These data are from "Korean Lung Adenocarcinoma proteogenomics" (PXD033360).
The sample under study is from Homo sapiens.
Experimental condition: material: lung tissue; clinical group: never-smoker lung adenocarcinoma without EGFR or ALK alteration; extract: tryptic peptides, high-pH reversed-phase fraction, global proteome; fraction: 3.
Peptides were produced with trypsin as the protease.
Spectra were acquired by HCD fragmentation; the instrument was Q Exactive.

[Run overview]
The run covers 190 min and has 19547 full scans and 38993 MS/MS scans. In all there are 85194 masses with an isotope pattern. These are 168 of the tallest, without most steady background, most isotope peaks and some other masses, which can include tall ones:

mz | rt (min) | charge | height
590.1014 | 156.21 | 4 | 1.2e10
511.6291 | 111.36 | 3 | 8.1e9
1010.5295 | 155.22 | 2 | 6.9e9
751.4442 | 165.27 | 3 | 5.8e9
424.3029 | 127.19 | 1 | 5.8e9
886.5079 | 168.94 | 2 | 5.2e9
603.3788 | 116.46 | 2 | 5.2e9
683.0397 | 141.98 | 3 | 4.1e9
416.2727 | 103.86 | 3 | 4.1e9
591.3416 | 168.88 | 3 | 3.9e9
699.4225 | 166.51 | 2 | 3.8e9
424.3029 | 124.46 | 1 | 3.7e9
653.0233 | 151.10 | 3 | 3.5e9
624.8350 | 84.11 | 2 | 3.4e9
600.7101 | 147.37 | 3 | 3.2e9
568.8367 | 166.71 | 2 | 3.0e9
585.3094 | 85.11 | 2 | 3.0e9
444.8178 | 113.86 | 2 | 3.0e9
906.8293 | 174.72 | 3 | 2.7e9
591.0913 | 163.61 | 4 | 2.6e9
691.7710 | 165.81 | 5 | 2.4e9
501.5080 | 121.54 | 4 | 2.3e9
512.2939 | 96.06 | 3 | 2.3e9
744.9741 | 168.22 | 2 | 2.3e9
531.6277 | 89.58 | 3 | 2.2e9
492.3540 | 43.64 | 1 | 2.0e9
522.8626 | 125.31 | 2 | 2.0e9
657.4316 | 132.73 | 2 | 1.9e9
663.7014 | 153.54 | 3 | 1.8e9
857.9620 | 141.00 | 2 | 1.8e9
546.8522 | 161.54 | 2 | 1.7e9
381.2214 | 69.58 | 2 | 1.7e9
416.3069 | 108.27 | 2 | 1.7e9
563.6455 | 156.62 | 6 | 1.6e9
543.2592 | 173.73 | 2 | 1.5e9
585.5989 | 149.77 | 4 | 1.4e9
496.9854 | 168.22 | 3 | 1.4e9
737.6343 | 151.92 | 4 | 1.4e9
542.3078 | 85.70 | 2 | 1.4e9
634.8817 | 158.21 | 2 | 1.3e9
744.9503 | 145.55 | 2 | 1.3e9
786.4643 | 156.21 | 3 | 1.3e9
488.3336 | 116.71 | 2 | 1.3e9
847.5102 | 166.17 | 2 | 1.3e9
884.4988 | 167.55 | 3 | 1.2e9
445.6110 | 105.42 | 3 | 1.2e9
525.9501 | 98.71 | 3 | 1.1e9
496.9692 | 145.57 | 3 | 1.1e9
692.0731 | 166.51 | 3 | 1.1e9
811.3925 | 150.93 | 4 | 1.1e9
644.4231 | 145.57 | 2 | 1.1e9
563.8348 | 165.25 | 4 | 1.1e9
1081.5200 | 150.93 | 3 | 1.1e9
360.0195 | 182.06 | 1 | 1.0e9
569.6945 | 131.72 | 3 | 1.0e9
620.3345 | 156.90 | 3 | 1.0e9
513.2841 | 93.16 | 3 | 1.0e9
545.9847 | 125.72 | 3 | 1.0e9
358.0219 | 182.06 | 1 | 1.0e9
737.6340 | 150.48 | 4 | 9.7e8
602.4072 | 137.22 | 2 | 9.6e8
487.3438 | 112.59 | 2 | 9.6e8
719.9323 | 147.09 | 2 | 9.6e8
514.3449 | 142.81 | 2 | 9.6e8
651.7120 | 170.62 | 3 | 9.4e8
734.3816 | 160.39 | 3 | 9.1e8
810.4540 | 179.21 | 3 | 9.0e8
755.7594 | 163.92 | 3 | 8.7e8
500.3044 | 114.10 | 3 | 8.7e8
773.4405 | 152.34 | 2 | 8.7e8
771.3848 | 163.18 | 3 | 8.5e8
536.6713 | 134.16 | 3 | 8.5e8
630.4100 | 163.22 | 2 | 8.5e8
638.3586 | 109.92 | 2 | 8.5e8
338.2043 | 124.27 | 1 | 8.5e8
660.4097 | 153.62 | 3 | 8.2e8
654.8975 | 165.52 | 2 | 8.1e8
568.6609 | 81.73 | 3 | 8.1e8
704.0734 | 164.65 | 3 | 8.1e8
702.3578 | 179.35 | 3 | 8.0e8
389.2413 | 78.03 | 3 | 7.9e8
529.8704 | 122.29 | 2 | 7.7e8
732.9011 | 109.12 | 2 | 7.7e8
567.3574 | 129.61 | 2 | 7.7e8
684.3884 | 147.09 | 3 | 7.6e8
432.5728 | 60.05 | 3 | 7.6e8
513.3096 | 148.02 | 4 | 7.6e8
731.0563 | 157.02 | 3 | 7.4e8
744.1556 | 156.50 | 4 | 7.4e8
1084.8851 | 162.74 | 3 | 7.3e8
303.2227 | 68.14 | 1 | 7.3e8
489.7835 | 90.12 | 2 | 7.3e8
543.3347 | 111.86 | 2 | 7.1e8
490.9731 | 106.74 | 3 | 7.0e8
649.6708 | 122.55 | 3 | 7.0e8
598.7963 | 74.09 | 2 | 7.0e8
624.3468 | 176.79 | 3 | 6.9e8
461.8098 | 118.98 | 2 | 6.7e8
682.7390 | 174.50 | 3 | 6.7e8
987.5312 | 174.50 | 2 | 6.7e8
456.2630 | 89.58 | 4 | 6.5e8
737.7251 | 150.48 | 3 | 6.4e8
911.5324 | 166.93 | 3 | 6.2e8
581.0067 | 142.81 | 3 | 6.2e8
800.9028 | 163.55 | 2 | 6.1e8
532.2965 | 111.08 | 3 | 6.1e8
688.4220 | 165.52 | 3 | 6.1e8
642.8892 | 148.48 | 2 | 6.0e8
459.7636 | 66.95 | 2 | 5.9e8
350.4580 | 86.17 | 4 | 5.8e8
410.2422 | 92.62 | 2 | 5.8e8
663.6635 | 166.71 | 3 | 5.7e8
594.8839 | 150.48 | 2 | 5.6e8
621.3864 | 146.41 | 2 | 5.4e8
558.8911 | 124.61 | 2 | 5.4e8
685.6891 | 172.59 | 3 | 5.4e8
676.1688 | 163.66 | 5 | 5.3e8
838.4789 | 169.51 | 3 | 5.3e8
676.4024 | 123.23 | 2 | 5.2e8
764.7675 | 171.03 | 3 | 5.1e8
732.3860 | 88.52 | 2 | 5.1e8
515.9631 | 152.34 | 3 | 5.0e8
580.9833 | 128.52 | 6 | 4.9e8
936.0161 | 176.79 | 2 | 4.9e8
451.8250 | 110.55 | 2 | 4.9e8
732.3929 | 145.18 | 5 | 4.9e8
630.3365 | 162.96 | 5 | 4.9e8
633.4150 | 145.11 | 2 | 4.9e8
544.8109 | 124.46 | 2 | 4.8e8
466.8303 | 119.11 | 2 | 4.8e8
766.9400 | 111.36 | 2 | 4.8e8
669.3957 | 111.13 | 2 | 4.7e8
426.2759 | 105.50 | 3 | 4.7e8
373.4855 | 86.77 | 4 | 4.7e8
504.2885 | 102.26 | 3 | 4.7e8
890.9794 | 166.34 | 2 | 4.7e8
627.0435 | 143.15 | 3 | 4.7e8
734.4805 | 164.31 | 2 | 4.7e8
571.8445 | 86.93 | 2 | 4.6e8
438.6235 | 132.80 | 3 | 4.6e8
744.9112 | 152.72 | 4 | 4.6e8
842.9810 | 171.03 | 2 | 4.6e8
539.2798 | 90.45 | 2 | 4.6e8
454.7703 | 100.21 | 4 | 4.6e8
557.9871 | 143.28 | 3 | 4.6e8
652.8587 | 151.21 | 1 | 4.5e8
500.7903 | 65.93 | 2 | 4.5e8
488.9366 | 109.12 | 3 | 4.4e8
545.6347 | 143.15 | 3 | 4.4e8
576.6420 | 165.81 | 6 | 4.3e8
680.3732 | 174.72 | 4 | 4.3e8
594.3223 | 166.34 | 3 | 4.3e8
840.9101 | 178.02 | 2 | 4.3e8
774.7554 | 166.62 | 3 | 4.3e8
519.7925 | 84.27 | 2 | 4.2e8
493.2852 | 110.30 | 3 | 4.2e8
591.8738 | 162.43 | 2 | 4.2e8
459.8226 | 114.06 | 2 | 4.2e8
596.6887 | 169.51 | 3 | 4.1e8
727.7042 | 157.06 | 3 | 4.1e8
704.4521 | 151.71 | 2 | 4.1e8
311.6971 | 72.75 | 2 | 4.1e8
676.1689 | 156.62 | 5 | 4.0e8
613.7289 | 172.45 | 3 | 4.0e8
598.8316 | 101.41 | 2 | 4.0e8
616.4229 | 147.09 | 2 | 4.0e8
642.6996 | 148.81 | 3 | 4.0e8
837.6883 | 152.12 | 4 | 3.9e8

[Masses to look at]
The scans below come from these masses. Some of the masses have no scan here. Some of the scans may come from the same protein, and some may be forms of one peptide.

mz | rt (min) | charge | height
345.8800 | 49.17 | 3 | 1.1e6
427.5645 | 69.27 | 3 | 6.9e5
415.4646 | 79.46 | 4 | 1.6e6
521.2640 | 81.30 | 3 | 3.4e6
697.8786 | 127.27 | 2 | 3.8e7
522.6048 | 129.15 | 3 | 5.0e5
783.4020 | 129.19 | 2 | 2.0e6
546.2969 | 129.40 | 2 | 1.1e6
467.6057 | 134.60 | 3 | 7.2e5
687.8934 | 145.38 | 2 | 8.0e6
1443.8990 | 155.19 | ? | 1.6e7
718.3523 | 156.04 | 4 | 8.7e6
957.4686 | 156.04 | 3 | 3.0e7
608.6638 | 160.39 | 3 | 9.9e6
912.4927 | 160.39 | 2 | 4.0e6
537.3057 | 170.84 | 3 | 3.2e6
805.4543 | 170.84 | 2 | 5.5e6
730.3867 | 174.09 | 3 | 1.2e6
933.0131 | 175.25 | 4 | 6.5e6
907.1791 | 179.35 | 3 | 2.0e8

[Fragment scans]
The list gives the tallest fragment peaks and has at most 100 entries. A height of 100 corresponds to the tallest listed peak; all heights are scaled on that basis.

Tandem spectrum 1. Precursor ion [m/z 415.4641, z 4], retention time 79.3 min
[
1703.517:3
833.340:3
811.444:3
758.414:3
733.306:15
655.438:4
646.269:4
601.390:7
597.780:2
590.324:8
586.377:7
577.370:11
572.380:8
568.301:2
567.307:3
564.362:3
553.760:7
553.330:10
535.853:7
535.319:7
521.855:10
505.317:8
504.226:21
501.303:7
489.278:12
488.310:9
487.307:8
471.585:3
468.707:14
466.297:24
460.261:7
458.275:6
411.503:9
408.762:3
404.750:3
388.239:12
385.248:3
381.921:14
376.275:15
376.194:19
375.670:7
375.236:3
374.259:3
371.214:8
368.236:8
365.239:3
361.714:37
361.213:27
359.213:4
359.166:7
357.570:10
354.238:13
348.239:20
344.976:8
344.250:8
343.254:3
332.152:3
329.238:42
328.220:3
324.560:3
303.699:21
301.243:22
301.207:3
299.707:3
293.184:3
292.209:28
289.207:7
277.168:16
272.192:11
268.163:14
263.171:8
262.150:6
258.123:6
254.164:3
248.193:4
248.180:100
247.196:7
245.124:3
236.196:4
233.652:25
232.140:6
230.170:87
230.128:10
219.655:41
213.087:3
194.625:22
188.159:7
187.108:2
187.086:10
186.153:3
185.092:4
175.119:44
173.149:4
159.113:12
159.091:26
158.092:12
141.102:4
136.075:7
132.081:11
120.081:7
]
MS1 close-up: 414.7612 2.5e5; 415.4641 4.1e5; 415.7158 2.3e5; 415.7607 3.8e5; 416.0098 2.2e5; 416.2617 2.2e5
Peak identities: 230.170 (whole tag) | 175.119 (y1) | 329.238 (b1) | 159.091 (imm. W) | 233.652 (b2 2+) | 466.297 (b2) | 301.243 (a1) | 194.625 (y3 2+) | 504.226 (y8 2+) | 277.168 (b3 2+) | 733.306 (y6-NH3) | 468.707 (y7 2+) | 268.163 (b3-H2O 2+) | 158.092 (y1-NH3) | 388.239 (y3) | 553.330 (b3) | 371.214 (y3-NH3) | 553.760 (y9 2+) | 375.670 (y6 2+) | 535.319 (b3-H2O) | 646.269 (y5-NH3) | 332.152 (y5 2+)
Top hit: (tmt)-VHSVAWSC(cam)DGRR, very strong
Source protein: THO complex subunit 3 (THOC3, Q96J01)

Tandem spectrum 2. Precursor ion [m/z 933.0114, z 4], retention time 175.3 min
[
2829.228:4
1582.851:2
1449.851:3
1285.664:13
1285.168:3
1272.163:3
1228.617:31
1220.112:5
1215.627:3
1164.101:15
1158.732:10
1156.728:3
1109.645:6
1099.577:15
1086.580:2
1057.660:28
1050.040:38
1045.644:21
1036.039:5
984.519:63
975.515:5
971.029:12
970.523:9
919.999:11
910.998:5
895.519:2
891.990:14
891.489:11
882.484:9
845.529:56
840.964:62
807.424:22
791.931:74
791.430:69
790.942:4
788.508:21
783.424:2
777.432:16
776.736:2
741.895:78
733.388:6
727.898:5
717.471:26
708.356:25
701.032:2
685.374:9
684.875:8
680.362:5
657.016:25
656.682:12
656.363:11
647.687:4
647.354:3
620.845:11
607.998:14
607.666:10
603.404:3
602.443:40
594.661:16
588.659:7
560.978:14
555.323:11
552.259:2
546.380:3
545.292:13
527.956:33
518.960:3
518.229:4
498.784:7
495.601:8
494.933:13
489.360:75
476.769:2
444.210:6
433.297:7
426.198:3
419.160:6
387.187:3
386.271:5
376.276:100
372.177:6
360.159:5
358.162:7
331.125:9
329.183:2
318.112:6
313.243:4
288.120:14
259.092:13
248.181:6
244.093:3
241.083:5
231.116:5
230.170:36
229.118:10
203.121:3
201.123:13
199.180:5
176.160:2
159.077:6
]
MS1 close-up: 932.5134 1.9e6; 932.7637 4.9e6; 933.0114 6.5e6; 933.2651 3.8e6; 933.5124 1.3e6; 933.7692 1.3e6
Peak identities: 376.276 (y1) | 741.895 (b11 2+) | 489.360 (y2) | 791.931 (b12 2+ 13C) | 791.430 (b12 2+) | 984.519 (b16 2+) | 840.964 (b13 2+) | 845.529 (y6) | 602.443 (y3) | 1050.040 (b17 2+) | 230.170 (whole tag) | 527.956 (b12 3+) | 1228.617 (b20 2+) | 717.471 (y4) | 657.016 (b16 3+ 13C) | 1045.644 (y8) | 788.508 (y5) | 594.661 (b14 3+) | 1099.577 (b18 2+) | 1164.101 (b19 2+) | 560.978 (b13 3+) | 288.120 (internal-TGE) | 891.990 (b14 2+ 13C) | 201.123 (internal-VT) | 259.092 (internal-EE) | 494.933 (b11 3+) | 1285.664 (b21 2+ 13C) | 656.682 (b16 3+) | 919.999 (b15 2+) | 656.363 (b9 2+) | 891.489 (b14 2+) | 620.845 (b8 2+) | 555.323 (b7 2+) | 229.118 (internal-VE) | 1158.732 (y9) | 331.125 (internal-SGAD) | 685.374 (b10 2+ 13C) | 882.484 (b14-H2O 2+) | 684.875 (b10 2+) | 498.784 (b6 2+) | 358.162 (internal-VEE) | 1109.645 (b7) | 733.388 (b18 3+) | 159.077 (internal-TG) | 318.112 (internal-GEM) | 419.160 (internal-TGEM) | 372.177 (internal-EEL) | 231.116 (internal-MV) | 386.271 (b1) | 975.515 (b16-H2O 2+) | 360.159 (internal-EMV) | 1220.112 (b20-NH3 2+) | 910.998 (b15-H2O 2+) | 241.083 (internal-EE-H2O) | 203.121 (internal-MV-CO) | 647.354 (b9-H2O 2+) | 244.093 (internal-GAD) | 387.187 (internal-VTGE) | 1285.168 (b21 2+) | 895.519 (b5) | 329.183 (internal-LSGA)
Top hit: (tmt)-RFPQHTIMAGNVVTGEMVEELILSGADIIK(tmt) as its M+2 isotope, very strong
Source protein: GMP reductase 2 (GMPR2, Q9P2T1)

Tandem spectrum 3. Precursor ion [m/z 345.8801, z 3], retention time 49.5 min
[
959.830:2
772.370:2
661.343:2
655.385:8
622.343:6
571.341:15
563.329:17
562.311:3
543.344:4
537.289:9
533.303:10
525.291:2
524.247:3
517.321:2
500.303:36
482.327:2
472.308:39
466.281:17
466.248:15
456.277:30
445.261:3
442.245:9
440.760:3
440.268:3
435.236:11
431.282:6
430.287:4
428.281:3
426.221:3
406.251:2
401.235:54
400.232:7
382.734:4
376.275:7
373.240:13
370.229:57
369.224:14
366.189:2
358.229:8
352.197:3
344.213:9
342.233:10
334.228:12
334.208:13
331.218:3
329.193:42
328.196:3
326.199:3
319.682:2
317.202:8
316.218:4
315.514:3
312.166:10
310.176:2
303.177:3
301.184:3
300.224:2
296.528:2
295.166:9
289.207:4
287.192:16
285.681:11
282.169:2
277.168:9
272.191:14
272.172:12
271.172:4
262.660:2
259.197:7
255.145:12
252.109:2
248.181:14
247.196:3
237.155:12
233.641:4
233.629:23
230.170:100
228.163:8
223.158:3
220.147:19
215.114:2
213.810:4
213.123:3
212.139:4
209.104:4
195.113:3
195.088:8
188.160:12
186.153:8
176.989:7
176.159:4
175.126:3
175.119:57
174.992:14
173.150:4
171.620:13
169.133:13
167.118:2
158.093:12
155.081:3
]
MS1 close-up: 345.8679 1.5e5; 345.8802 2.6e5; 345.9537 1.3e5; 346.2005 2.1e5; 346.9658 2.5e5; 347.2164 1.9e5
Peak identities: 230.170 (whole tag) | 175.119 (y1) | 466.281 (y4) | 369.224 (y3) | 334.208 (b4 2+) | 272.172 (y2) | 255.145 (y2-NH3) | 158.093 (y1-NH3) | 285.681 (b3 2+) | 277.168 (b3-NH3 2+) | 317.202 (b1) | 289.207 (a1) | 233.641 (y4 2+) | 382.734 (b5 2+) | 352.197 (y3-NH3) | 303.177 (y5-NH3 2+)
Top hit: (tmt)-SPRPPPR, weak; (tmt)-SRPPPPR, very weak; (tmt)-PRSPPPR, very weak
Source protein: Potassium channel subfamily K member 12 (KCNK12, Q9HB15) (or a close relative), if the peptide is right
Probable co-eluting peptide: (tmt)-GGGVAHGPR, charge 3, m/z 346.20; its peaks: 329.193 (y3) | 344.213 (b2) | 401.235 (b3) | 466.248 (y4) | 500.303 (b4) | 537.289 (y5) | 571.341 (b5)

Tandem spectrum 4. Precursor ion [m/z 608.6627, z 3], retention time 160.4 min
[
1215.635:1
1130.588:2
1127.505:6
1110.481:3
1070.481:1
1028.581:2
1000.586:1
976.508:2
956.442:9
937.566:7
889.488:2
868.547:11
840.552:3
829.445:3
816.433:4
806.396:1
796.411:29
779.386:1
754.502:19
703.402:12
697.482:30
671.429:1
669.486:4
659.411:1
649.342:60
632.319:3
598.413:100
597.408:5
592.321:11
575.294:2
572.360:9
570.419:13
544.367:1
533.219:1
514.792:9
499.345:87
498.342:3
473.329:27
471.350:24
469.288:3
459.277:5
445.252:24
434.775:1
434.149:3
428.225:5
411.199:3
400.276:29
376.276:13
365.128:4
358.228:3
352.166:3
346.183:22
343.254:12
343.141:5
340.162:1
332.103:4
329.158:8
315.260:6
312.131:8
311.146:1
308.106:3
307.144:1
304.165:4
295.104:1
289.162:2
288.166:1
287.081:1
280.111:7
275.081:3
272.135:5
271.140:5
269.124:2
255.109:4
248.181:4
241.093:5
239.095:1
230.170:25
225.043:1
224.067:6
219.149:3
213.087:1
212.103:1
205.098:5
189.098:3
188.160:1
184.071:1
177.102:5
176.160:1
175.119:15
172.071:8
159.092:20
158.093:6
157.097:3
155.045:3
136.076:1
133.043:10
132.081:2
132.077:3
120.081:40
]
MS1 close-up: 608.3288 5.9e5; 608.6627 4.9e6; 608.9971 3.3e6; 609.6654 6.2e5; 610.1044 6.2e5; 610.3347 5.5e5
Peak identities: 598.413 (b4) | 499.345 (b3) | 649.342 (y6) | 120.081 (imm. F) | 697.482 (b5) | 400.276 (b2) | 796.411 (y7) | 230.170 (whole tag) | 471.350 (a3) | 445.252 (y4) | 346.183 (y3) | 754.502 (b6) | 175.119 (y1) | 570.419 (a4) | 343.254 (b1) | 868.547 (b7) | 592.321 (y5) | 133.043 (imm. C(cam)) | 956.442 (y8) | 172.071 (internal-GN) | 329.158 (y3-NH3) | 280.111 (internal-C(cam)F-CO) | 1127.505 (y10) | 158.093 (y1-NH3) | 315.260 (a1) | 428.225 (y4-NH3) | 205.098 (internal-FG) | 272.135 (y2-NH3) | 271.140 (internal-VGN) | 177.102 (internal-FG-CO) | 365.128 (internal-C(cam)FG) | 304.165 (internal-GFV) | 669.486 (a5) | 332.103 (internal-GNC(cam)) | 840.552 (a7) | 1110.481 (y10-NH3) | 275.081 (internal-NC(cam)) | 632.319 (y6-NH3) | 352.166 (internal-FGF) | 157.097 (internal-GV) | 308.106 (internal-C(cam)F) | 1028.581 (b8) | 289.162 (y2) | 575.294 (y5-NH3) | 1070.481 (y9) | 1000.586 (a8) | 779.386 (y7-NH3) | 1215.635 (b10-NH3)
Top hit: (tmt)-IGVVVGNC(cam)FGFVGNR, very strong
Source protein: Peroxisomal bifunctional enzyme (EHHADH, Q08426)

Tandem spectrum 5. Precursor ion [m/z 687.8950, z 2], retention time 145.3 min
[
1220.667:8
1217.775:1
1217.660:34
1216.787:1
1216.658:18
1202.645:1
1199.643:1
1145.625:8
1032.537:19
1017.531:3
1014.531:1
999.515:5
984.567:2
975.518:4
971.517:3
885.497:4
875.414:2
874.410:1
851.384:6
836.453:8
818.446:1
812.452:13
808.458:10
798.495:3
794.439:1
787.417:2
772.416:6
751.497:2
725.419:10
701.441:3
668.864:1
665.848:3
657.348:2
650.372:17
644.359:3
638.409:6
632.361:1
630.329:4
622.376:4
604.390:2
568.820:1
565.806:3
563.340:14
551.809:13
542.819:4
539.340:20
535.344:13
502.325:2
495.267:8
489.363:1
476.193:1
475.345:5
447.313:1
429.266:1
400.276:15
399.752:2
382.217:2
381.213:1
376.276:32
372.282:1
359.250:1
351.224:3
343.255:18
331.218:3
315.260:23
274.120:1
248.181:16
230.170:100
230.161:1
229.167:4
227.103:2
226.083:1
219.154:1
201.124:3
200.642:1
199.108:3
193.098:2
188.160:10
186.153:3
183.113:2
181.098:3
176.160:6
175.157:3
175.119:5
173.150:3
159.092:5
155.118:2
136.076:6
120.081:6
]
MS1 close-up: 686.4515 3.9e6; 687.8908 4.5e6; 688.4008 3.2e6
Peak identities: 230.170 (whole tag) | 376.276 (y1) | 315.260 (a1) | 539.340 (y2) | 1032.537 (y6) | 343.255 (b1) | 650.372 (b4) | 400.276 (b2) | 563.340 (b3) | 535.344 (a3) | 812.452 (y4) | 808.458 (a5) | 725.419 (y3) | 836.453 (b5) | 136.076 (imm. Y) | 999.515 (b6) | 159.092 (imm. W) | 622.376 (a4) | 975.518 (y5) | 971.517 (a6) | 632.361 (b4-H2O) | 818.446 (b5-H2O) | 359.250 (y1-NH3) | 1014.531 (y6-H2O) | 372.282 (a2) | 794.439 (y4-H2O)
Top hit: (tmt)-IGYSWYK(tmt), very strong
Source protein: Cell adhesion molecule CEACAM6 (CEACAM6, P40199)

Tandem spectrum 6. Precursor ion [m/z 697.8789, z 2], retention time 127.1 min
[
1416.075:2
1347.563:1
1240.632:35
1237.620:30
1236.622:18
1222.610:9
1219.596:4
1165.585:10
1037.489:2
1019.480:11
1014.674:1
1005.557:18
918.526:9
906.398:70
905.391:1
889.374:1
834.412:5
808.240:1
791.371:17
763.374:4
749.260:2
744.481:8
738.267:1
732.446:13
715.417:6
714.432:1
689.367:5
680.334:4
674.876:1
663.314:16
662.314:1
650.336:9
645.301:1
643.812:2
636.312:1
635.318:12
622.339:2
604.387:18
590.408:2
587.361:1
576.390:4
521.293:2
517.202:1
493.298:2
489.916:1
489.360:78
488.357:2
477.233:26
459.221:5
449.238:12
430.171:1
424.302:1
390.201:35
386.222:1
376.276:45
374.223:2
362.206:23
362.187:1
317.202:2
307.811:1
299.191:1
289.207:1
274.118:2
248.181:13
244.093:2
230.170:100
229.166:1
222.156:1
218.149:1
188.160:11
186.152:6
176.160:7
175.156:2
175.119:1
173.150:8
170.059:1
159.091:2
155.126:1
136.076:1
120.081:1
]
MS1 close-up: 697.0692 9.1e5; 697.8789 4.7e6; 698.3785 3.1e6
Peak identities: 230.170 (whole tag) | 489.360 (y2) | 906.398 (b5) | 376.276 (y1) | 390.201 (b1) | 477.233 (b2) | 362.206 (a1) | 604.387 (y3) | 1005.557 (y6) | 791.371 (b4) | 663.314 (b3) | 732.446 (y4) | 635.318 (a3) | 449.238 (a2) | 1019.480 (b6) | 918.526 (y5) | 715.417 (y4-NH3) | 459.221 (b2-H2O) | 689.367 (parent-NH3 2+) | 763.374 (a4) | 274.118 (internal-SW) | 159.091 (imm. W) | 244.093 (internal-QD) | 517.202 (internal-SWQD) | 889.374 (b5-NH3) | 430.171 (internal-WQD) | 645.301 (b3-H2O) | 714.432 (y4-H2O) | 587.361 (y3-NH3)
Top hit: (tmt)-C(cam)SWQDLK(tmt), very strong
Source protein: Serine/arginine-rich splicing factor 6 (SRSF6, Q13247) (or a close relative)

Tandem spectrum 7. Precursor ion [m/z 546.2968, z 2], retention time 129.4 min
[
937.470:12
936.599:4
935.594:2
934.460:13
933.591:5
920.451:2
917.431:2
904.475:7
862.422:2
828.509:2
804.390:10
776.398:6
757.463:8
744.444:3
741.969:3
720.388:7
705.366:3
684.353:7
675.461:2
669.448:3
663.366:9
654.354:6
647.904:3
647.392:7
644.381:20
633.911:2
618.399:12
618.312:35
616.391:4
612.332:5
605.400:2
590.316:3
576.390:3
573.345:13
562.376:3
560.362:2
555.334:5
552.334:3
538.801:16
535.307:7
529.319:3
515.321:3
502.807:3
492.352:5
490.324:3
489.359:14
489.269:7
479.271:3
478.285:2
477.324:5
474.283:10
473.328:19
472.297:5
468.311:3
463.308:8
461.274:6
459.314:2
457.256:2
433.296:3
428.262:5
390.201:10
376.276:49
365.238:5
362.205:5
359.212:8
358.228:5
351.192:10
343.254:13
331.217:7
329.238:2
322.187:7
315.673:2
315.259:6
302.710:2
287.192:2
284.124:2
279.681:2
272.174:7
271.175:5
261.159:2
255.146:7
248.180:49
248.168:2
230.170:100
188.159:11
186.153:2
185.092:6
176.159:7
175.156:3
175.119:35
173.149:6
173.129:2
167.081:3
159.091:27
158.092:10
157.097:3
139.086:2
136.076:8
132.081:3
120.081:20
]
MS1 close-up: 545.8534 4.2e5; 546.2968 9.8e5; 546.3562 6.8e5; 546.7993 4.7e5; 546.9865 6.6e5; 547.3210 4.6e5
Peak identities: none made
Top hit: no confident match

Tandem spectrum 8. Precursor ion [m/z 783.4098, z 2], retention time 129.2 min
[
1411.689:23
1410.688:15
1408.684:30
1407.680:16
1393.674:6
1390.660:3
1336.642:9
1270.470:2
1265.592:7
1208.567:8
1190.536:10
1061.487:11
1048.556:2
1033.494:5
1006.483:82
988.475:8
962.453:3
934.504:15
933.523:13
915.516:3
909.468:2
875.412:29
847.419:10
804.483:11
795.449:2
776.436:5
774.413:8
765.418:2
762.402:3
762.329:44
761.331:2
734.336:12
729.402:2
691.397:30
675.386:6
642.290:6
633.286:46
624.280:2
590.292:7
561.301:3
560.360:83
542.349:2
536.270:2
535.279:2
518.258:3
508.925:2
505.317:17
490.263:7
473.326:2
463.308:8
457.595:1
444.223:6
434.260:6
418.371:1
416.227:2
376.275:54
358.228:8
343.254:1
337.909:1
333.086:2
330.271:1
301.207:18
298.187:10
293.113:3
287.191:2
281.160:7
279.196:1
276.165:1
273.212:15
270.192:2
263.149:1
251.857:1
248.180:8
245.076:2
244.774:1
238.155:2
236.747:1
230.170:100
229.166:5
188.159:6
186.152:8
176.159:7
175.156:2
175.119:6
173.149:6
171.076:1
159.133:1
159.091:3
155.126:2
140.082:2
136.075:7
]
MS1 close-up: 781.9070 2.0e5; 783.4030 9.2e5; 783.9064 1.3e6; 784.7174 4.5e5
Peak identities: 230.170 (whole tag) | 376.275 (y1) | 633.286 (b4) | 762.329 (b5) | 691.397 (y3) | 875.412 (b6) | 301.207 (b1) | 505.317 (y2) | 273.212 (a1) | 933.523 (y5) | 734.336 (a5) | 804.483 (y4) | 1061.487 (b7) | 847.419 (a6) | 1190.536 (b8) | 358.228 (b2) | 1265.592 (y8) | 490.263 (a3) | 1033.494 (a7) | 518.258 (b3) | 159.091 (imm. W) | 915.516 (y5-H2O) | 1048.556 (y6) | 333.086 (internal-GC(cam)D)
Top hit: (tmt)-AGC(cam)DEIWEK(tmt), strong
Source protein: Serine/threonine-protein phosphatase 4 regulatory subunit 3A (PPP4R3A, Q6IN85) (or a close relative)

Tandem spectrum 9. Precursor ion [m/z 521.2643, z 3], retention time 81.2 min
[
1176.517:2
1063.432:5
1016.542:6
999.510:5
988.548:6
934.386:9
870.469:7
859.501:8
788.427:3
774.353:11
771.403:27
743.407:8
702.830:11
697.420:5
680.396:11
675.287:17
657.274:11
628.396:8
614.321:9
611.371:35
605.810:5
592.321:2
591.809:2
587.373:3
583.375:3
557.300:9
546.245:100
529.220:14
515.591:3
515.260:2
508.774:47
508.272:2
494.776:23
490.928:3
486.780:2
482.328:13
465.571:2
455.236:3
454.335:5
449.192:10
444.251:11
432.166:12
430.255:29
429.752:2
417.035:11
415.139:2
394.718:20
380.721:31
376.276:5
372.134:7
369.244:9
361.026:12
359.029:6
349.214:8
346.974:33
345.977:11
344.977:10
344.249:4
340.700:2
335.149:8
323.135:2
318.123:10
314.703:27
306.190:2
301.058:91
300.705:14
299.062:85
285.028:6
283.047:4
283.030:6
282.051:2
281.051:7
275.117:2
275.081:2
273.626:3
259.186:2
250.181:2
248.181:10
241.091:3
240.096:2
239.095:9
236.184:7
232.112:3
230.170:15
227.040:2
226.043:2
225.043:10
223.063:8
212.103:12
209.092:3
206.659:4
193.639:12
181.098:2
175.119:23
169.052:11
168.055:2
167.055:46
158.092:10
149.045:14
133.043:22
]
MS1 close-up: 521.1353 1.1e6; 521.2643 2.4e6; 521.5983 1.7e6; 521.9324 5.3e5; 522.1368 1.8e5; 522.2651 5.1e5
Peak identities: 546.245 (y4) | 508.774 (b6 2+) | 611.371 (b3-NH3) | 314.703 (b3 2+) | 771.403 (b4-NH3) | 175.119 (y1) | 133.043 (imm. C(cam)) | 394.718 (b4 2+) | 675.287 (y5) | 230.170 (whole tag) | 529.220 (y4-NH3) | 482.328 (b2-NH3) | 212.103 (internal-PN) | 193.639 (b1 2+) | 432.166 (y3-NH3) | 657.274 (y5-H2O) | 774.353 (y6) | 444.251 (b5 2+) | 158.092 (y1-NH3) | 318.123 (y2-NH3) | 449.192 (y3) | 614.321 (b8 2+) | 557.300 (b7 2+) | 934.386 (y7) | 628.396 (b3) | 335.149 (y2) | 870.469 (b5-NH3) | 372.134 (internal-PNC(cam)) | 1016.542 (b6) | 988.548 (a6) | 1063.432 (y8) | 605.810 (b8-NH3 2+) | 999.510 (b6-NH3) | 515.591 (parent-NH3 3+) | 273.626 (y4 2+) | 788.427 (b4) | 515.260 (parent-H2O 3+) | 250.181 (b2 2+) | 275.081 (internal-NC(cam)) | 1176.517 (y9) | 306.190 (b3-NH3 2+)
Top hit: (tmt)-RLEC(cam)VEPNC(cam)R, very strong
Source protein: Ribosomal protein eL42-like (RPL36AL, Q969Q0) (or a close relative)

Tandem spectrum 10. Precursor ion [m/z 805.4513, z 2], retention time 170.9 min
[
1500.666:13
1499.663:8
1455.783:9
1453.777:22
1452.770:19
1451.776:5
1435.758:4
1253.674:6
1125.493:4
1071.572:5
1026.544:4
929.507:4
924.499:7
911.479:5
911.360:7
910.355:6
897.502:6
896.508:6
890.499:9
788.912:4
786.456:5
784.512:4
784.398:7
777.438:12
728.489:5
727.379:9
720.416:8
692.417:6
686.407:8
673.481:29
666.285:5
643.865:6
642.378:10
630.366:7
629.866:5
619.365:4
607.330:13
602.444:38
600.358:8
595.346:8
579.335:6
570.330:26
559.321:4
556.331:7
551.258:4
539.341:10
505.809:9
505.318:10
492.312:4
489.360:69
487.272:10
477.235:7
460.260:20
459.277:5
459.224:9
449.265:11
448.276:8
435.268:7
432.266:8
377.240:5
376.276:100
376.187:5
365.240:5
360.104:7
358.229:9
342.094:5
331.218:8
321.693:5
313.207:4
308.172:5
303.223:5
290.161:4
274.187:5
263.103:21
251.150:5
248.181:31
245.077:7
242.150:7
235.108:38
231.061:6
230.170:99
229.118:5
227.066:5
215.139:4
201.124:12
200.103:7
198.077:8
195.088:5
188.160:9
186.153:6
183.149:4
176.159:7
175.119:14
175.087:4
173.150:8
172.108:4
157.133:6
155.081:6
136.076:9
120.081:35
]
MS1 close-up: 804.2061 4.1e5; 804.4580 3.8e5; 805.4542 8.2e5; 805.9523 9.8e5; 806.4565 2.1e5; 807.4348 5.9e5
Peak identities: 376.276 (y1) | 230.170 (whole tag) | 120.081 (imm. F) | 460.260 (b2) | 607.330 (b3) | 777.438 (b5) | 539.341 (y2) | 136.076 (imm. Y) | 890.499 (y5) | 331.218 (b1) | 720.416 (b4) | 686.407 (y3) | 432.266 (a2) | 924.499 (b6) | 692.417 (a4) | 579.335 (a3) | 896.508 (a6) | 1071.572 (b7) | 303.223 (a1)
Top hit: (tmt)-TEFLGFFYK(tmt), very strong
Source protein: Serine/threonine-protein phosphatase 4 regulatory subunit 3A (PPP4R3A, Q6IN85)

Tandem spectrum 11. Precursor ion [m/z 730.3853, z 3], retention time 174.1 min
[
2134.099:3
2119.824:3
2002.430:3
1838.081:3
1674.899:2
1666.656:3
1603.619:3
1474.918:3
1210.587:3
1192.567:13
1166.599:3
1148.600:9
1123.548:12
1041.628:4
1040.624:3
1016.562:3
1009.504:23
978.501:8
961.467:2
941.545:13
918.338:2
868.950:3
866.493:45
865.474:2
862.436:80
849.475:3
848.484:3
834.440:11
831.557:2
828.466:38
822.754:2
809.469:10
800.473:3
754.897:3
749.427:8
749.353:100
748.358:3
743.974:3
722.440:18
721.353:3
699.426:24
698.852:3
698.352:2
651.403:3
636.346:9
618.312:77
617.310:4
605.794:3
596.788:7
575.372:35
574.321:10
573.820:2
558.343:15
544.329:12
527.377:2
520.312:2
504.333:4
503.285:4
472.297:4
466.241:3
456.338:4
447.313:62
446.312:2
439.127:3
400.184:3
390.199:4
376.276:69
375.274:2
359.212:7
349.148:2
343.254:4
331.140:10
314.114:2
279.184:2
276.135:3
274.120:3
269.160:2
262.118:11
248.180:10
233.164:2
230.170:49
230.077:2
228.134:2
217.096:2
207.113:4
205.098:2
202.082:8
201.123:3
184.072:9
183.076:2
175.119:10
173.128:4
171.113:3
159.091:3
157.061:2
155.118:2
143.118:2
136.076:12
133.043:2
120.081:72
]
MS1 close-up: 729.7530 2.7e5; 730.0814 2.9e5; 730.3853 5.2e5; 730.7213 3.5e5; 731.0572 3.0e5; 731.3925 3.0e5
Peak identities: 749.353 (b4) | 862.436 (b5) | 618.312 (b3) | 120.081 (imm. F) | 376.276 (y1) | 447.313 (y2) | 230.170 (whole tag) | 866.493 (y6) | 575.372 (y3) | 1009.504 (b6) | 722.440 (y4) | 558.343 (y3-NH3) | 1192.567 (b8-H2O) | 1123.548 (b7) | 834.440 (a5) | 262.118 (internal-FN) | 809.469 (y5) | 331.140 (internal-FNS-H2O) | 184.072 (internal-NS-H2O) | 202.082 (internal-NS) | 173.128 (internal-SI-CO) | 503.285 (b2) | 390.199 (b1) | 171.113 (internal-IG) | 276.135 (internal-FQ) | 201.123 (internal-SI) | 1210.587 (b8) | 721.353 (a4) | 848.484 (y6-H2O) | 133.043 (imm. C(cam)) | 143.118 (internal-IG-CO) | 349.148 (internal-FNS)
Top hit: (tmt)-C(cam)LDMIFNSIGSFQAK(tmt), very strong
Source protein: Kinesin-like protein KIF23 (KIF23, Q02241)

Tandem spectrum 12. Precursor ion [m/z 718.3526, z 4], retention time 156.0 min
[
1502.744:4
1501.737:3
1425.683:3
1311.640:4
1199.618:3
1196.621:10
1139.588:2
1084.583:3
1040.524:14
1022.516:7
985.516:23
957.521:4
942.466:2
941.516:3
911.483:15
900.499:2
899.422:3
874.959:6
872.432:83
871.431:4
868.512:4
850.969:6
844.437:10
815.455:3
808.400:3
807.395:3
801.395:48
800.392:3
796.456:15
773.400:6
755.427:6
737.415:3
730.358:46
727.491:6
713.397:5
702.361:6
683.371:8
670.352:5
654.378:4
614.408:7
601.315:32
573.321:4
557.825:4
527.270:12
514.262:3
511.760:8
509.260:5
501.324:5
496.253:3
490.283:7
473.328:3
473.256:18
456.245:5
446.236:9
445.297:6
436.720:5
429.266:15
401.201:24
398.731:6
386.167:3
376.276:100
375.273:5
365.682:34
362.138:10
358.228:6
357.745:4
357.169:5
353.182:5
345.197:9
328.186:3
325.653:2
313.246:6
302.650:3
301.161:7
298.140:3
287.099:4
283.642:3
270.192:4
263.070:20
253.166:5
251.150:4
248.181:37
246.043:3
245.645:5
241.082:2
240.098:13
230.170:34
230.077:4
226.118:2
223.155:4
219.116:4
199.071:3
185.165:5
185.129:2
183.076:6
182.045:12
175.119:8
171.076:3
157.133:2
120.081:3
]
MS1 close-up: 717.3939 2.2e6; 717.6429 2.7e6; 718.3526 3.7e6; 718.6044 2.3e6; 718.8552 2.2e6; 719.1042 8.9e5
Peak identities: 376.276 (y1) | 872.432 (b6) | 801.395 (b5) | 730.358 (b4) | 230.170 (whole tag) | 601.315 (b3) | 985.516 (b7) | 263.070 (internal-DM(ox)) | 473.256 (b2) | 911.483 (y5) | 796.456 (y4) | 1040.524 (y6) | 527.270 (y2) | 844.437 (a6) | 362.138 (internal-VDM(ox)) | 1196.621 (y8) | 345.197 (b1) | 683.371 (y3) | 511.760 (y6-H2O 2+) | 1022.516 (y6-H2O) | 702.361 (a4) | 398.731 (y4 2+) | 773.400 (a5) | 456.245 (y5 2+) | 509.260 (y2-H2O) | 1311.640 (y9) | 230.077 (internal-ND) | 287.099 (internal-NDG) | 573.321 (a3) | 270.192 (internal-LR) | 957.521 (a7) | 1425.683 (y10) | 328.186 (internal-LVD) | 386.167 (internal-QQE) | 1084.583 (b8) | 1199.618 (b9) | 514.262 (internal-EDLR) | 185.129 (internal-AL) | 1139.588 (y7) | 157.133 (internal-AL-CO)
Top hit: (tmt)-DQQEAALVDM(ox)VNDGVEDLRC(triox)K(tmt), strong
Source protein: Glutathione S-transferase P (GSTP1, P09211)

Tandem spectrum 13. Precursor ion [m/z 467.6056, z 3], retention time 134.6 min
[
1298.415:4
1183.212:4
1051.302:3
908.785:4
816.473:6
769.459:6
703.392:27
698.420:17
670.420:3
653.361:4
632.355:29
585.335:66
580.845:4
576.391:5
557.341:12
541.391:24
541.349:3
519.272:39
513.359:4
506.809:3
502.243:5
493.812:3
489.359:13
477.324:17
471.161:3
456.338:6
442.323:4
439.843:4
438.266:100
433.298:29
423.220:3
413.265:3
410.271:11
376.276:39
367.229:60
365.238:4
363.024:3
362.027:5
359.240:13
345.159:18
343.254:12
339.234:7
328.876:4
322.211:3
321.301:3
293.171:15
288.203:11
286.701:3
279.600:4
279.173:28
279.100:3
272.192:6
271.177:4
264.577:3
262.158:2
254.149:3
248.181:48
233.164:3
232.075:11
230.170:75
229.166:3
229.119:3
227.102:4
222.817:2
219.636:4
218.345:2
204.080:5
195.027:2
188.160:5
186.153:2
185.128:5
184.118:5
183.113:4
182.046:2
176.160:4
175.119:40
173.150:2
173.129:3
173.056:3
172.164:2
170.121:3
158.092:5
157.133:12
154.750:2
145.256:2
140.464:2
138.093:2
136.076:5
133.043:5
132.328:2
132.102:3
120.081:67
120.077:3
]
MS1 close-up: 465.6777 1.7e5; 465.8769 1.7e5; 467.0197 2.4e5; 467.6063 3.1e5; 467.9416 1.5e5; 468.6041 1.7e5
Peak identities: 438.266 (b2) | 230.170 (whole tag) | 120.081 (imm. F) | 585.335 (b3) | 367.229 (b1) | 175.119 (y1) | 519.272 (y4) | 632.355 (y5) | 703.392 (y6) | 345.159 (internal-ALC(cam)) | 698.420 (b4) | 293.171 (b3 2+) | 359.240 (y3) | 157.133 (internal-LA-CO) | 557.341 (a3) | 288.203 (y2) | 232.075 (internal-C(cam)A) | 410.271 (a2) | 339.234 (a1) | 816.473 (y7) | 769.459 (b5) | 502.243 (y4-NH3) | 133.043 (imm. C(cam)) | 158.092 (y1-NH3) | 184.118 (b1 2+) | 204.080 (internal-C(cam)A-CO) | 185.128 (internal-LA) | 271.177 (y2-NH3) | 219.636 (b2 2+) | 670.420 (a4)
Top hit: (tmt)-HAFLALC(cam)ALR, very strong
Source protein: Serine/threonine-protein phosphatase 4 regulatory subunit 3A (PPP4R3A, Q6IN85)

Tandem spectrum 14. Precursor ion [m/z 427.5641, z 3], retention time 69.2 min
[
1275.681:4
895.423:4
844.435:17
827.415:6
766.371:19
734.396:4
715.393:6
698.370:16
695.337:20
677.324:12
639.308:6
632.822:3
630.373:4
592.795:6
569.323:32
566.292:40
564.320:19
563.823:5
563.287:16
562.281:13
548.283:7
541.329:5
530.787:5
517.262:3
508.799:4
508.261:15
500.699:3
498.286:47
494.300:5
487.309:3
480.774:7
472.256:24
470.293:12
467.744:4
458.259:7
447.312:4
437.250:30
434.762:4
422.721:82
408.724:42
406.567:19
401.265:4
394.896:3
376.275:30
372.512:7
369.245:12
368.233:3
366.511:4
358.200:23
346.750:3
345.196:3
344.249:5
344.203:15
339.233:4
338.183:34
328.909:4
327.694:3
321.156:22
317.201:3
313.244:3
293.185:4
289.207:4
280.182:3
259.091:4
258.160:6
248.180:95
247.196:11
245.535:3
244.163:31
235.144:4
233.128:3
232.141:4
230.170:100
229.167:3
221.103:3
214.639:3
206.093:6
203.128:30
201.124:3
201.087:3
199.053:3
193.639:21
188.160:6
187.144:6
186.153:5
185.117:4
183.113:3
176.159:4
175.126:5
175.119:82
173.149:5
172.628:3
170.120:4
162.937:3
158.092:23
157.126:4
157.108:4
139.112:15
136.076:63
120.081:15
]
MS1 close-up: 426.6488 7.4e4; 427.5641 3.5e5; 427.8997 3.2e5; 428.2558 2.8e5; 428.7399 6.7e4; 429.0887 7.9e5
Peak identities: 230.170 (whole tag) | 422.721 (b5 2+) | 175.119 (y1) | 136.076 (imm. Y) | 498.286 (b2-NH3) | 566.292 (y4) | 338.183 (y2) | 569.323 (b3-NH3) | 437.250 (y3) | 472.256 (b6 2+) | 358.200 (b4 2+) | 158.092 (y1-NH3) | 321.156 (y2-NH3) | 193.639 (b1 2+) | 695.337 (y5) | 766.371 (y6) | 844.435 (b5) | 698.370 (b4-NH3) | 677.324 (y5-H2O) | 548.283 (y4-H2O) | 827.415 (b5-NH3) | 715.393 (b4) | 258.160 (b2 2+) | 259.091 (internal-EE) | 157.108 (y1-H2O) | 895.423 (y7) | 201.087 (internal-EA)
Top hit: (tmt)-REAEEVYR, very strong
Source protein: Putative RNA-binding protein Luc7-like 2 (LUC7L2, Q9Y383)

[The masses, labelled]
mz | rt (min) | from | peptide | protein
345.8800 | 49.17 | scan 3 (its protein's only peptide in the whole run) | (tmt)-SPRPPPR (uncertain) | KCNK12 (or a close relative), if the peptide is right (rests on one peptide)
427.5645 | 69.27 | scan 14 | (tmt)-REAEEVYR | LUC7L2
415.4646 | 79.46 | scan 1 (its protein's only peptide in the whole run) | (tmt)-VHSVAWSC(cam)DGRR | THOC3 (rests on one peptide)
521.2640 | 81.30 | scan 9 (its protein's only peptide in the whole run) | (tmt)-RLEC(cam)VEPNC(cam)R | RPL36AL (or a close relative) (rests on one peptide)
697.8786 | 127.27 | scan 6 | (tmt)-C(cam)SWQDLK(tmt) | SRSF6 (or a close relative)
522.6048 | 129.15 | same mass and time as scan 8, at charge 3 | (tmt)-AGC(cam)DEIWEK(tmt) | PPP4R3A (or a close relative)
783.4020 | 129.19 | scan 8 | (tmt)-AGC(cam)DEIWEK(tmt) | PPP4R3A (or a close relative)
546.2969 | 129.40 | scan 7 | no label | -
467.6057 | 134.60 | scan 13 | (tmt)-HAFLALC(cam)ALR | PPP4R3A
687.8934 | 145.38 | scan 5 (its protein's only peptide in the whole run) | (tmt)-IGYSWYK(tmt) | CEACAM6 (rests on one peptide)
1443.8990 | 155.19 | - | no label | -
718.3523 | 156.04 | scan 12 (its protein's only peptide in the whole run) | (tmt)-DQQEAALVDM(ox)VNDGVEDLRC(triox)K(tmt) | GSTP1 (rests on one peptide)
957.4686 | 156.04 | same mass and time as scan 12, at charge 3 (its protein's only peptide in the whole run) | (tmt)-DQQEAALVDM(ox)VNDGVEDLRC(triox)K(tmt) | GSTP1 (rests on one peptide)
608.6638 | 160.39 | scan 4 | (tmt)-IGVVVGNC(cam)FGFVGNR | EHHADH
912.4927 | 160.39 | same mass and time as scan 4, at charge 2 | (tmt)-IGVVVGNC(cam)FGFVGNR | EHHADH
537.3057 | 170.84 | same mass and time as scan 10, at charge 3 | (tmt)-TEFLGFFYK(tmt) | PPP4R3A
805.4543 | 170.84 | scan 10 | (tmt)-TEFLGFFYK(tmt) | PPP4R3A
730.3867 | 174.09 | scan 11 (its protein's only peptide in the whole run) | (tmt)-C(cam)LDMIFNSIGSFQAK(tmt) | KIF23 (rests on one peptide)
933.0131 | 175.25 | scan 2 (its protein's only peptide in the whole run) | (tmt)-RFPQHTIMAGNVVTGEMVEELILSGADIIK(tmt) as its M+2 isotope | GMPR2 (rests on one peptide)
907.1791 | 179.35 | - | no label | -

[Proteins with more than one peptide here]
- Scans 8, 10 and 13: 3 peptides of Serine/threonine-protein phosphatase 4 regulatory subunit 3A (PPP4R3A, Q6IN85). These scans cover residues 88-96, 471-479 and 548-557 of its 833 residues. 1 of the peptides could also come from a close relative.